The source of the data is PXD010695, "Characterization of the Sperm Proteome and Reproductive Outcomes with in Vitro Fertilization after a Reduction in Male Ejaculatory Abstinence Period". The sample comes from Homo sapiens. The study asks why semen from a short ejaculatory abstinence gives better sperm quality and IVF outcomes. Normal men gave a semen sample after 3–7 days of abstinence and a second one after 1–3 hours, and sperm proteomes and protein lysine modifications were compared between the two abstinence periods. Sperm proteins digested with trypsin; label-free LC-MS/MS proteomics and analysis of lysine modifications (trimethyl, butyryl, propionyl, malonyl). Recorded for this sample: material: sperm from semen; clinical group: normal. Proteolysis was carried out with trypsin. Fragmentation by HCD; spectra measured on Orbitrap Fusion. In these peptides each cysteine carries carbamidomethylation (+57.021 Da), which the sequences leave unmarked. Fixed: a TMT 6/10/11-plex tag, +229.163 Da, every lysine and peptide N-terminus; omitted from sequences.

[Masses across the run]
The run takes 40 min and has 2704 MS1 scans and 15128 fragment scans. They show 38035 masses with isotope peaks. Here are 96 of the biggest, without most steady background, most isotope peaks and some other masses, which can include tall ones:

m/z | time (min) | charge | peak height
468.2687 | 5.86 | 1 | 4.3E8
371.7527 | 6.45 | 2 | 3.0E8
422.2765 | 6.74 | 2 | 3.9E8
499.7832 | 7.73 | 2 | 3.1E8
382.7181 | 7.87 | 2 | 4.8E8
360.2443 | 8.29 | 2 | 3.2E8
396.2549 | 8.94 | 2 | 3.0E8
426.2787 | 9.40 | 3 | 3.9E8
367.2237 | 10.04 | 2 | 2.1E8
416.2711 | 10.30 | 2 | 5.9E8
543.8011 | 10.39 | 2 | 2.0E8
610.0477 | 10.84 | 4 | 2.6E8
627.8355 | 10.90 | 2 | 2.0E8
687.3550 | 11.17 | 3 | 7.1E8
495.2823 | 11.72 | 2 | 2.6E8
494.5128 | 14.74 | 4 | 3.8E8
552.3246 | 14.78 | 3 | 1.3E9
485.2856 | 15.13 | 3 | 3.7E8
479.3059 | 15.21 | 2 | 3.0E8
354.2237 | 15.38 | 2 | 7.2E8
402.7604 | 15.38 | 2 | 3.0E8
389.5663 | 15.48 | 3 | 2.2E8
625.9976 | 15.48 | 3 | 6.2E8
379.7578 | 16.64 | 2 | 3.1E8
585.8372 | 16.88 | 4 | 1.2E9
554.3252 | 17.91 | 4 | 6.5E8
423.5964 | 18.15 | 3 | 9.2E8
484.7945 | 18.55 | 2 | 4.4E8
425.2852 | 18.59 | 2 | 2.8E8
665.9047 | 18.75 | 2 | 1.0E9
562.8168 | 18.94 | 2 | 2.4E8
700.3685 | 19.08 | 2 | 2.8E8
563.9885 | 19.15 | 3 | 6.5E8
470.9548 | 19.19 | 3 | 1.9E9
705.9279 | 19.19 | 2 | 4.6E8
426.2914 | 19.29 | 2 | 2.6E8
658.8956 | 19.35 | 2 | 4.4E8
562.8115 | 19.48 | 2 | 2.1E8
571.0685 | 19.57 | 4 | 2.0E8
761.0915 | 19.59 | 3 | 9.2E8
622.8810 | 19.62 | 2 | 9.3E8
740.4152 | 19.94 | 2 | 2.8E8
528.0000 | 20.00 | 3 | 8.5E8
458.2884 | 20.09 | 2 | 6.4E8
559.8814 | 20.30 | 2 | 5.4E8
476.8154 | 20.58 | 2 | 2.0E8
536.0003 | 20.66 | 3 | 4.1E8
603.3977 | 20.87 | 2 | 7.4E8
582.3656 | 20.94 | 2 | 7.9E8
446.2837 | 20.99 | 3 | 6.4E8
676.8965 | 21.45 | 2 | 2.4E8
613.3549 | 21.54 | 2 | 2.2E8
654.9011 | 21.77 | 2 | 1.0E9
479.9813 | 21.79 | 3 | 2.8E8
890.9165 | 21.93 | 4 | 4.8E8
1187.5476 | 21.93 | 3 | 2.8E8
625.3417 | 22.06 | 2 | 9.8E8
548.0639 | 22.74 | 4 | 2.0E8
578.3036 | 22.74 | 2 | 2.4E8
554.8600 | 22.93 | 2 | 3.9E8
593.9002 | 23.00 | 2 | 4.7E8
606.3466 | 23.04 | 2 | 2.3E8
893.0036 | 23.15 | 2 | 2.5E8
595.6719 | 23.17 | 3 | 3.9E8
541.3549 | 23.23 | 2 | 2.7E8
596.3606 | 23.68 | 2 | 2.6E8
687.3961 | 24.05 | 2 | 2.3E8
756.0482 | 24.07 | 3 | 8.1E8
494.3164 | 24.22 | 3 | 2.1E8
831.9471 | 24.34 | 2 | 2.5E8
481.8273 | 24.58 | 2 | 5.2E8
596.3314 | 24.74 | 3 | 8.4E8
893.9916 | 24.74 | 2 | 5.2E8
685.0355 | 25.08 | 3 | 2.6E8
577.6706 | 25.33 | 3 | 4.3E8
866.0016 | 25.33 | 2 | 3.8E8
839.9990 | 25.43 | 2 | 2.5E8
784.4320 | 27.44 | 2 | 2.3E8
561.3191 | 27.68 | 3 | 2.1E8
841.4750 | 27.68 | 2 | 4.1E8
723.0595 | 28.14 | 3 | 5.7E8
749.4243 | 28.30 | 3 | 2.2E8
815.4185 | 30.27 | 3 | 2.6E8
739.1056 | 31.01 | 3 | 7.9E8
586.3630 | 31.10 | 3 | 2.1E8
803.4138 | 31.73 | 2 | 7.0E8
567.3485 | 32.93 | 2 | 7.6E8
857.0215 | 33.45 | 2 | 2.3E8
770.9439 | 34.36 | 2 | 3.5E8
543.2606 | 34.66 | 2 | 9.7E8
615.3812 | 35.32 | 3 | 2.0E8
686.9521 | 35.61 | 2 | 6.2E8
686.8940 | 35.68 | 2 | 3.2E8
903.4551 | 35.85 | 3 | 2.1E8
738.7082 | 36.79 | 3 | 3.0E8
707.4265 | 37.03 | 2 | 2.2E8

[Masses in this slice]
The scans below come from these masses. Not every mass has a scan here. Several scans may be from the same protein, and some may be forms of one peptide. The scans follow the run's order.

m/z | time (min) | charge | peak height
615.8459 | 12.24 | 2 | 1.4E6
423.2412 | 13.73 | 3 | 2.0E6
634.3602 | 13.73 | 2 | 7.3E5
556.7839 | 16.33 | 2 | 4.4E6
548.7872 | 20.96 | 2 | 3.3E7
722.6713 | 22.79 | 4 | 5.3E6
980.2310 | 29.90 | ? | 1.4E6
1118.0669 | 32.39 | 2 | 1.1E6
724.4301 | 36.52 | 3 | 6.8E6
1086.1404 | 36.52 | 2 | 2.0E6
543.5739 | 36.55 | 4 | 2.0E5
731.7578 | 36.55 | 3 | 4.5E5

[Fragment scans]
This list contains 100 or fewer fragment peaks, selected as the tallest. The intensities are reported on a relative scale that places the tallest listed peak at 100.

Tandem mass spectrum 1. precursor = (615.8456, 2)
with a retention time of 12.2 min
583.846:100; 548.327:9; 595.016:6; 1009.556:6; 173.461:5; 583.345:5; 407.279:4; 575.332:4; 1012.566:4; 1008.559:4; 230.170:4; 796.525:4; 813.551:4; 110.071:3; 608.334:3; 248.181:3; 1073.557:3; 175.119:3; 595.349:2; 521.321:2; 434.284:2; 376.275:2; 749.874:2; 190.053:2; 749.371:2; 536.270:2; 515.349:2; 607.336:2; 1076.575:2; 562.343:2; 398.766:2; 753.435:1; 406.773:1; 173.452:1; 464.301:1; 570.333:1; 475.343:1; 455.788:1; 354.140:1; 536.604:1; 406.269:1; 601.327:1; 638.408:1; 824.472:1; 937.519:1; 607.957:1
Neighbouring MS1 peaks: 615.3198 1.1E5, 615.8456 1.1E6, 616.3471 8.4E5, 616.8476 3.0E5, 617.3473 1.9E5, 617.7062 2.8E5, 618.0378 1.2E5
Peak identities: none made
Top candidate: not identified

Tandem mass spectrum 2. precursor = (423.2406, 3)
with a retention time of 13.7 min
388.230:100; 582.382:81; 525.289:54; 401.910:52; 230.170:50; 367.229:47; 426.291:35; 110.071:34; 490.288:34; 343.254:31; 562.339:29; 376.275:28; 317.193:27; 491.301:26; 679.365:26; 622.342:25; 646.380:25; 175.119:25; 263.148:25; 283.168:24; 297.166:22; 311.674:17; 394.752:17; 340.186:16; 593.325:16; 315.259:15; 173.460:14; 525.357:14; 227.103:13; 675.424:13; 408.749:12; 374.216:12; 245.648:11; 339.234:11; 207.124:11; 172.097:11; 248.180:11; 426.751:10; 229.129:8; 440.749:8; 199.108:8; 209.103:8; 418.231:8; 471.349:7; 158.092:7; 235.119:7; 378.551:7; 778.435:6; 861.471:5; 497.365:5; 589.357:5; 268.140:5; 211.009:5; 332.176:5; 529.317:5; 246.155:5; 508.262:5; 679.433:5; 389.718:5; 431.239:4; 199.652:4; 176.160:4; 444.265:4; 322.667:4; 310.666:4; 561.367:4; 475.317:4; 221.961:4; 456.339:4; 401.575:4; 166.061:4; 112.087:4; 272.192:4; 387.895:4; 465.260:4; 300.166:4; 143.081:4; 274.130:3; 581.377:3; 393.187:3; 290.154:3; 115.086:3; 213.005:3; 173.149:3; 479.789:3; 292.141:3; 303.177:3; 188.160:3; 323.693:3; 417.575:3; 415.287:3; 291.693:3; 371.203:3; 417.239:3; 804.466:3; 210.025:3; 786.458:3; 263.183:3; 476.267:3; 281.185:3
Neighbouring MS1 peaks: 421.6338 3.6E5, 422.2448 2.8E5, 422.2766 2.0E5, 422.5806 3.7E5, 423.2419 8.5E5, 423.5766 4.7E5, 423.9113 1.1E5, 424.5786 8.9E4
Peak identities: 175.119 (y1 +R) | 246.155 (y2 +A) | 317.193 (y3 +A) | 388.230 (y4 +A) | 525.289 (y5 +H) | 263.148 (y5++) | 622.342 (y6 +P) | 311.674 (y6++) | 679.365 (y7 +G) | 340.186 (y7++) | 778.435 (y8 +V) | 389.718 (y8++) | 343.254 (b1 +L) | 490.288 (b2 +M(ox)) | 589.357 (b3 +V) | 646.380 (b4 +G) | 440.749 (b6++ +PH) | 476.267 (b7++ +A) | 158.092 (y1-NH3) | 229.129 (y2-NH3) | 300.166 (y3-NH3) | 371.203 (y4-NH3) | 508.262 (y5-NH3) | 861.471 (y9-CH4SO) | 426.291 (b2-CH4SO) | 525.357 (b3-CH4SO) | 582.382 (b4-CH4SO) | 679.433 (b5-CH4SO) | 315.259 (a1) | 561.367 (a3) | 401.910 (precursor-CH4SO+++) | 417.239 (precursor-H2O+++) | 115.086 (int. AA-CO) | 143.081 (int. AA) | 207.124 (int. PH-CO) | 209.103 (int. HA) | 235.119 (int. PH) | 292.141 (int. GPH) | 110.071 (Imm-H) | 112.087 (Imm-R-NH3) | 230.170 (tag ion) | 417.575 (precursor-H2O+++ M+1)
Top candidate: LM(ox)VGPHAAAR, 0.90
Protein: Cancer/testis antigen 47A (CT47A1, Q5JQC4)

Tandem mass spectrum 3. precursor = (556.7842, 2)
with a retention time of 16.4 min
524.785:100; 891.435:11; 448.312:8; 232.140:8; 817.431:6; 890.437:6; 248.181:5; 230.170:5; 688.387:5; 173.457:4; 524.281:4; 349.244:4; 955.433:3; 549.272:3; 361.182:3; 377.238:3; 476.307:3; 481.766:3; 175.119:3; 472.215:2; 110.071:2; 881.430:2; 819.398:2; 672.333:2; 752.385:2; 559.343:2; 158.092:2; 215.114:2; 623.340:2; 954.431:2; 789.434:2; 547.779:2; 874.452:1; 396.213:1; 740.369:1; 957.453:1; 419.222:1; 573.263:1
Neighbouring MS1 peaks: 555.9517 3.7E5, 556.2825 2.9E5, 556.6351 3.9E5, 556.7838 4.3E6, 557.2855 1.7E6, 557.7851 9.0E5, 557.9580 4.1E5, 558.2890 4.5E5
Peak identities: 175.119 (y1 +R) | 232.140 (y2 +G) | 361.182 (y3 +E) | 377.238 (b1 +F) | 476.307 (b2 +V) | 623.340 (b3 +M(ox)) | 752.385 (b4 +E) | 881.430 (b5 +E) | 158.092 (y1-NH3) | 215.114 (y2-NH3) | 472.215 (y4-H2O) | 573.263 (y5-CH4SO) | 672.333 (y6-CH4SO) | 559.343 (b3-CH4SO) | 688.387 (b4-CH4SO) | 817.431 (b5-CH4SO) | 874.452 (b6-CH4SO) | 349.244 (a1) | 448.312 (a2) | 524.785 (precursor-CH4SO++) | 547.779 (precursor-H2O++) | 230.170 (tag ion)
Top candidate: FVM(ox)EEGR, 0.99
Protein: Fructose-1,6-bisphosphatase 1 (FBP1, P09467)

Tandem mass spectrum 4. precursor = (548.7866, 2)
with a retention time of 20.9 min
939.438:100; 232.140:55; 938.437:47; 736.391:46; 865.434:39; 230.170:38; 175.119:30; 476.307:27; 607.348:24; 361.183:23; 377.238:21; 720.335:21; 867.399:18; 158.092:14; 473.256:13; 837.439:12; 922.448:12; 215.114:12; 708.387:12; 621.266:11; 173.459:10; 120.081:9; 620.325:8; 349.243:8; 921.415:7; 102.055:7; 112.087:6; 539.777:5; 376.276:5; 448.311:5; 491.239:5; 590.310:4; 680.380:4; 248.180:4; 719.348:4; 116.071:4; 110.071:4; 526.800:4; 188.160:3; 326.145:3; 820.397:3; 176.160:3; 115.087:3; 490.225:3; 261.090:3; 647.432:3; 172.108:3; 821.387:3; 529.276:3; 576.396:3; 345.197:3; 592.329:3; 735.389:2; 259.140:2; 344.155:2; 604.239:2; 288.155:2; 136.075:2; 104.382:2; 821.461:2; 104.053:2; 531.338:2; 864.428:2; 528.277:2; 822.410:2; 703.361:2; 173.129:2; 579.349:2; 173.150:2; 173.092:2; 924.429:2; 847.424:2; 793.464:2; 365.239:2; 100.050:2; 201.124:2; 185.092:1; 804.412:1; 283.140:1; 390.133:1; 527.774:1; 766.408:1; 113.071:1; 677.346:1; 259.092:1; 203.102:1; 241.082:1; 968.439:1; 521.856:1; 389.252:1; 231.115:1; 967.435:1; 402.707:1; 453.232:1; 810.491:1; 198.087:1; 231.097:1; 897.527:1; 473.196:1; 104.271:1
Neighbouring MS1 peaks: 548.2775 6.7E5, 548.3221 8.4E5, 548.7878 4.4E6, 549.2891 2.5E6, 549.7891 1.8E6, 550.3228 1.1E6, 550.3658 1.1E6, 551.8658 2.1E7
Compared with scan 3, this peptide measures about 16.00 Da lighter. Recurring here: that scan's b1, b2, y1, y2 and y3. Moved by the same mass: scan 3's b3 to 607.348, b4 to 736.391, b5 to 865.434.
Peak identities: 175.119 (y1 +R) | 232.140 (y2 +G) | 361.183 (y3 +E) | 490.225 (y4 +E) | 621.266 (y5 +M) | 720.335 (y6 +V) | 377.238 (b1 +F) | 476.307 (b2 +V) | 607.348 (b3 +M) | 736.391 (b4 +E) | 865.434 (b5 +E) | 922.448 (b6 +G) | 158.092 (y1-NH3) | 215.114 (y2-NH3) | 344.155 (y3-NH3) | 473.196 (y4-NH3) | 604.239 (y5-NH3) | 847.424 (b5-H2O) | 349.243 (a1) | 448.311 (a2) | 579.349 (a3) | 837.439 (a5) | 539.777 (precursor-H2O++) | 231.097 (int. EE-CO) | 231.115 (int. VM) | 241.082 (int. EE-H2O) | 259.092 (int. EE) | 261.090 (int. ME) | 390.133 (int. MEE) | 102.055 (Imm-E) | 104.053 (Imm-M) | 112.087 (Imm-R-NH3) | 120.081 (Imm-F) | 230.170 (tag ion)
Top candidate: FVMEEGR, 0.99
Protein: Fructose-1,6-bisphosphatase 1 (FBP1, P09467)

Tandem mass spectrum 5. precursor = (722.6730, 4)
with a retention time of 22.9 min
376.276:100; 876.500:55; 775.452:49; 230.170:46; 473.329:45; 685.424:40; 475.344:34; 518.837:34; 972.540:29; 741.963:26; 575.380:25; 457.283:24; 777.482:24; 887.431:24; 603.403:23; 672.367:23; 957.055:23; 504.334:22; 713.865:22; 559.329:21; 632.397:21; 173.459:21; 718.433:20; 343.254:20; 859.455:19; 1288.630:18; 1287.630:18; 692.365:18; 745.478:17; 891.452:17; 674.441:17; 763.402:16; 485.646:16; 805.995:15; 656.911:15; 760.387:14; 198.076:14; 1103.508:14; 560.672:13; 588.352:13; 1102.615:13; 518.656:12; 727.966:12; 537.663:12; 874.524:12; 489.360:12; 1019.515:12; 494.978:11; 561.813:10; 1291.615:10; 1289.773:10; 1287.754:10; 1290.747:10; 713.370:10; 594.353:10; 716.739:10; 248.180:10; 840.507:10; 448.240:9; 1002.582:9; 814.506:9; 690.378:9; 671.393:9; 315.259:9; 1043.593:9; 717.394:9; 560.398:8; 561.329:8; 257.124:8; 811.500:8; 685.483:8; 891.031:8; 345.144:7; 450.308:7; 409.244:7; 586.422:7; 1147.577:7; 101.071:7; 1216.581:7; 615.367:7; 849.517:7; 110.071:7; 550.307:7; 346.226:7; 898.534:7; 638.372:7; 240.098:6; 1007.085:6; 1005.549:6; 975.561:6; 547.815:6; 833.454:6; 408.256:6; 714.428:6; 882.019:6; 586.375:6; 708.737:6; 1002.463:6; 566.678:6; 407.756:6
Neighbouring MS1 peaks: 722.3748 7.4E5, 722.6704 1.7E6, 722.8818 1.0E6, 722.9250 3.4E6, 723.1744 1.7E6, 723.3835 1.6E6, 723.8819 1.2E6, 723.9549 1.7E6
Peak identities: 376.276 (y1 +K) | 475.344 (y2 +V) | 603.403 (y3 +Q) | 718.433 (y4 +D) | 775.452 (y5 +G) | 876.500 (y6 +T) | 975.561 (y7 +V) | 450.308 (b5++) | 518.837 (b6++ +H) | 346.226 (b6+++) | 575.380 (b7++ +L) | 656.911 (b8++ +Y) | 685.424 (b9++ +G) | 457.283 (b9+++) | 741.963 (b10++ +I) | 494.978 (b10+++) | 777.482 (b11++ +A) | 518.656 (b11+++) | 805.995 (b12++ +G) | 537.663 (b12+++) | 849.517 (b13++ +S) | 566.678 (b13+++) | 957.055 (b15++ +TN) | 638.372 (b15+++) | 671.393 (b16+++ +V) | 586.375 (y3-NH3) | 840.507 (b13-H2O++) | 891.031 (b14-H2O++) | 101.071 (Imm-Q) | 110.071 (Imm-H) | 230.170 (tag ion)
Top candidate: KAGIAHLYGIAGSTNVTGDQVK, 0.99
Protein: Fructose-1,6-bisphosphatase 1 (FBP1, P09467)
Probably co-isolated: ICQEVLPK (2+, m/z 722.93): 473.329 (y2) | 685.483 (y4) | 760.387 (b4) | 859.455 (b5) | 972.540 (b6) | 1102.615 (y7)

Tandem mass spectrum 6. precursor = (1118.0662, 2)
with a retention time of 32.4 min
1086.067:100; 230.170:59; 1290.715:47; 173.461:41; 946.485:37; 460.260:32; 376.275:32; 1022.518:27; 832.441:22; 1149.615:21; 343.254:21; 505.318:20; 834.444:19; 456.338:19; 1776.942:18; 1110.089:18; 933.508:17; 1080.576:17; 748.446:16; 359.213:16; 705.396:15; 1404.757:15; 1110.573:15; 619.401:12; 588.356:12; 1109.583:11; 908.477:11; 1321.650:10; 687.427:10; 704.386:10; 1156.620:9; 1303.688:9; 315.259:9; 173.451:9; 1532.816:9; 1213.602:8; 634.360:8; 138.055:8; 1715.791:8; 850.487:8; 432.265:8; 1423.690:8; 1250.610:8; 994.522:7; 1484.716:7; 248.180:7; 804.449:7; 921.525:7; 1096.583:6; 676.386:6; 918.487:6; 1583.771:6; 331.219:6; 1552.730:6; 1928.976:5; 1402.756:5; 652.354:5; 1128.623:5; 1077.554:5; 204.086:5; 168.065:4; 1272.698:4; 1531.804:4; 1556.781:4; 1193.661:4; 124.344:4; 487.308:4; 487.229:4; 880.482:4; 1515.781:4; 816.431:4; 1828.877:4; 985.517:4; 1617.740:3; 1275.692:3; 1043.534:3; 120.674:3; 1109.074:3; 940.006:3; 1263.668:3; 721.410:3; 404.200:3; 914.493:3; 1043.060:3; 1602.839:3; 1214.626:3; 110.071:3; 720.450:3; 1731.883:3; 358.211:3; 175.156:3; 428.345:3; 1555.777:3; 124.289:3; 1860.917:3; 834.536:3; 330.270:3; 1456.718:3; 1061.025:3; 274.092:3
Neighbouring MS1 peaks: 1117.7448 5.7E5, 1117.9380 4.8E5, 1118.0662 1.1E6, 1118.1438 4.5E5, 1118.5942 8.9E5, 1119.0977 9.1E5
Peak identities: 376.275 (y1 +K) | 505.318 (y2 +E) | 652.354 (y3 +M(ox)) | 914.493 (y5 +YV) | 985.517 (y6 +A) | 1213.602 (y8 +PM) | 343.254 (b1 +L) | 456.338 (b2 +L) | 619.401 (b3 +Y) | 748.446 (b4 +E) | 908.477 (b5 +C) | 1022.518 (b6 +N) | 1250.610 (b8 +PM) | 1321.650 (b9 +A) | 1484.716 (b10 +Y) | 1583.771 (b11 +V) | 487.308 (y2-H2O) | 588.356 (y3-CH4SO) | 687.427 (y4-CH4SO) | 850.487 (y5-CH4SO) | 921.525 (y6-CH4SO) | 1149.615 (y8-CH4SO) | 1423.690 (y10-CH4SO) | 1552.730 (y11-CH4SO) | 1715.791 (y12-CH4SO) | 1828.877 (y13-CH4SO) | 315.259 (a1) | 428.345 (a2) | 720.450 (a4) | 880.482 (a5) | 994.522 (a6) | 1456.718 (a10) | 1555.777 (a11) | 1086.067 (precursor-CH4SO++) | 1109.074 (precursor-H2O++) | 230.170 (tag ion) | 1556.781 (a11 M+1)
Top candidate: LLYECNPMAYVM(ox)EK, 0.99
Protein: Fructose-1,6-bisphosphatase 1 (FBP1, P09467)

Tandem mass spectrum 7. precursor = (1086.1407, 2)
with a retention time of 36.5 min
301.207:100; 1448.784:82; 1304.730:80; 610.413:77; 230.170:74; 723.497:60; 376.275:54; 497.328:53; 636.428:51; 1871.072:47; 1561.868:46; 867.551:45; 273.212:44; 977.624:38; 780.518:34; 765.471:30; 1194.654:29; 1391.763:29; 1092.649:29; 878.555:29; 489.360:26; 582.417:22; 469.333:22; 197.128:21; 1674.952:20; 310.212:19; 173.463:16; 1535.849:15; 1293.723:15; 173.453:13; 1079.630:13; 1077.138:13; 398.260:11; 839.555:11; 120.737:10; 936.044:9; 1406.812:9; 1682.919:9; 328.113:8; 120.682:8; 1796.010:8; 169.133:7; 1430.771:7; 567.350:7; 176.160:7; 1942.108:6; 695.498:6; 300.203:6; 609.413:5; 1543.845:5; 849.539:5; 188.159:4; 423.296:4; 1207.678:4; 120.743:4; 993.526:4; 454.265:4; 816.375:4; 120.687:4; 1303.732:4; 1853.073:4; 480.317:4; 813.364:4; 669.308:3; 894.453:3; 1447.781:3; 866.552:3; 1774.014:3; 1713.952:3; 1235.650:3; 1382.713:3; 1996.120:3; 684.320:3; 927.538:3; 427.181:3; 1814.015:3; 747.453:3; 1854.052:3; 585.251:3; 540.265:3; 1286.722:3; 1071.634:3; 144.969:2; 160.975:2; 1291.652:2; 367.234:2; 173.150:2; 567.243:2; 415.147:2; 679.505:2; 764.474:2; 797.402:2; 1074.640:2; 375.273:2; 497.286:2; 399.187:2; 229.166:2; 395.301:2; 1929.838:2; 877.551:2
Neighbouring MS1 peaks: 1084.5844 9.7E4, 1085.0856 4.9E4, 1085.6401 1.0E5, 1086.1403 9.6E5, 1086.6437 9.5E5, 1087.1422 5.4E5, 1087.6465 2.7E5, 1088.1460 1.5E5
Peak identities: 376.275 (y1 +K) | 489.360 (y2 +L) | 636.428 (y3 +F) | 765.471 (y4 +E) | 878.555 (y5 +L) | 977.624 (y6 +V) | 1092.649 (y7 +D) | 1207.678 (y8 +D) | 1304.730 (y9 +P) | 1391.763 (y10 +S) | 1448.784 (y11 +G) | 1561.868 (y12 +L) | 1674.952 (y13 +I) | 1774.014 (y14 +V) | 1871.072 (y15 +P) | 936.044 (y15++) | 301.207 (b1 +A) | 398.260 (b2 +P) | 497.328 (b3 +V) | 610.413 (b4 +I) | 723.497 (b5 +L) | 780.518 (b6 +G) | 867.551 (b7 +S) | 1079.630 (b9 +PD) | 1194.654 (b10 +D) | 1293.723 (b11 +V) | 1406.812 (b12 +L) | 1535.849 (b13 +E) | 1682.919 (b14 +F) | 1796.010 (b15 +L) | 747.453 (y4-H2O) | 1074.640 (y7-H2O) | 1286.722 (y9-H2O) | 1430.771 (y11-H2O) | 1543.845 (y12-H2O) | 1853.073 (y15-H2O) | 1854.052 (y15-NH3) | 849.539 (b7-H2O) | 273.212 (a1) | 469.333 (a3) | 582.417 (a4) | 695.498 (a5) | 839.555 (a7) | 1077.138 (precursor-H2O++) | 169.133 (int. PV-CO) | 197.128 (int. PV) | 310.212 (int. PVI) | 328.113 (int. PDD) | 415.147 (int. SPDD) | 423.296 (int. PVIL) | 427.181 (int. PDDV) | 480.317 (int. PVILG) | 540.265 (int. PDDVL) | 567.350 (int. PVILGS) | 669.308 (int. PDDVLE) | 230.170 (tag ion)
Top candidate: APVILGSPDDVLEFLK, 0.99
Protein: Fructose-1,6-bisphosphatase 1 (FBP1, P09467)

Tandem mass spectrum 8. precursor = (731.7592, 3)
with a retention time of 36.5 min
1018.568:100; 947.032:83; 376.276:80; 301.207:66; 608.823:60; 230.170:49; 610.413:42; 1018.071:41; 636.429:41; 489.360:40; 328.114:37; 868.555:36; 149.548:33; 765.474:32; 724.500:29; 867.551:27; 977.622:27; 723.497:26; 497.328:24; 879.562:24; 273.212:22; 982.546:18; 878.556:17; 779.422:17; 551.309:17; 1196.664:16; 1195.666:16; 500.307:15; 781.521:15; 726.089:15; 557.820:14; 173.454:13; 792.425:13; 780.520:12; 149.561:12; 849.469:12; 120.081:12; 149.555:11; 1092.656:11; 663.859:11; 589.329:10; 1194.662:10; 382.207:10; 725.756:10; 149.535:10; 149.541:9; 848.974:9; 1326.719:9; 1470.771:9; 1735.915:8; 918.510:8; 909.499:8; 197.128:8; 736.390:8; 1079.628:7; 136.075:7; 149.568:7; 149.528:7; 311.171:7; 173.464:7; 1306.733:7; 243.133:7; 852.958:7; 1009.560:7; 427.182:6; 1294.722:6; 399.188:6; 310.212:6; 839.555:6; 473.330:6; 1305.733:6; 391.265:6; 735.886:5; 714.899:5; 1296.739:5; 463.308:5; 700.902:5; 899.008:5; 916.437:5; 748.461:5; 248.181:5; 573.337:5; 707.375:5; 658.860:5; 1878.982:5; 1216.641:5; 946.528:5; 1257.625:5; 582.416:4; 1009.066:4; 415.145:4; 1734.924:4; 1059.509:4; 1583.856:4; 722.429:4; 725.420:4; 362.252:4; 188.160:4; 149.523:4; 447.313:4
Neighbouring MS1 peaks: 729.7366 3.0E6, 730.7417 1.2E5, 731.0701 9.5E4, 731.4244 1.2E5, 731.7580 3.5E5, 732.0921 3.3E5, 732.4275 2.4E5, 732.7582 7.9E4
Against scan 7, the neutral mass is about 21.99 Da heavier. Shared peaks include that scan's b7, y1, y2, y3, y4, y5, y6 and y7. Moved by the same mass, divided by the ion's charge: scan 7's b10 to 1216.641, y9 to 1326.719, y11 to 1470.771, y12 to 1583.856, y15++ to 947.032.
Peak identities: 376.276 (y1 +K) | 489.360 (y2 +L) | 636.429 (y3 +F) | 765.474 (y4 +E) | 878.556 (y5 +L) | 977.622 (y6 +V) | 1092.656 (y7 +D) | 1326.719 (y9 +PD(na)) | 663.859 (y9++) | 707.375 (y10++ +S) | 1470.771 (y11 +G) | 735.886 (y11++) | 1583.856 (y12 +L) | 792.425 (y12++) | 848.974 (y13++ +I) | 947.032 (y15++ +PV) | 301.207 (b1 +A) | 497.328 (b3 +PV) | 610.413 (b4 +I) | 723.497 (b5 +L) | 780.520 (b6 +G) | 867.551 (b7 +S) | 1216.641 (b10 +PD(na)D) | 273.212 (a1) | 582.416 (a4) | 839.555 (a7) | 725.756 (precursor-H2O+++) | 726.089 (precursor-NH3+++) | 197.128 (int. PV) | 243.133 (int. LE) | 310.212 (int. PVI) | 120.081 (Imm-F) | 230.170 (tag ion) | 736.390 (y11++ M+1) | 849.469 (y13++ M+1)
Top candidate: APVILGSPDDVLEFLK, carrying a sodium ion in place of a proton (+21.982 Da) at an undetermined site, 0.90
Protein: Fructose-1,6-bisphosphatase 1 (FBP1, P09467)

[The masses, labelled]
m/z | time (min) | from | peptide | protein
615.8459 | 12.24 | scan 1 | not assigned | -
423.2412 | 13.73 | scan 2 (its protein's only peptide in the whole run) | LM(ox)VGPHAAAR | CT47A1 (rests on one peptide)
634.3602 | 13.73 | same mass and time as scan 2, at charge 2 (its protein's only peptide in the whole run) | LM(ox)VGPHAAAR | CT47A1 (rests on one peptide)
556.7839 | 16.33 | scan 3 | FVM(ox)EEGR | FBP1
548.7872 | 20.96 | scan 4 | FVMEEGR | FBP1
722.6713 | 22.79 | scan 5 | KAGIAHLYGIAGSTNVTGDQVK | FBP1
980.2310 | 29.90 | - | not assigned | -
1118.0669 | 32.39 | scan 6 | LLYECNPMAYVM(ox)EK | FBP1
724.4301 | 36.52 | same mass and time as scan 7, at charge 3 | APVILGSPDDVLEFLK | FBP1
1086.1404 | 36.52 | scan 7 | APVILGSPDDVLEFLK | FBP1
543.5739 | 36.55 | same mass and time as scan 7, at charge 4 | APVILGSPDDVLEFLK | FBP1
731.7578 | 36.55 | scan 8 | APVILGSPDDVLEFLK + a sodium ion in place of a proton (+21.982 Da) (site open) | FBP1

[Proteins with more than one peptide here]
- Scans 3, 4, 5, 6, 7 and 8: 4 peptides of Fructose-1,6-bisphosphatase 1 (FBP1, P09467). These scans cover residues 17-23, 51-72, 278-291 and 315-330 of its 338 residues.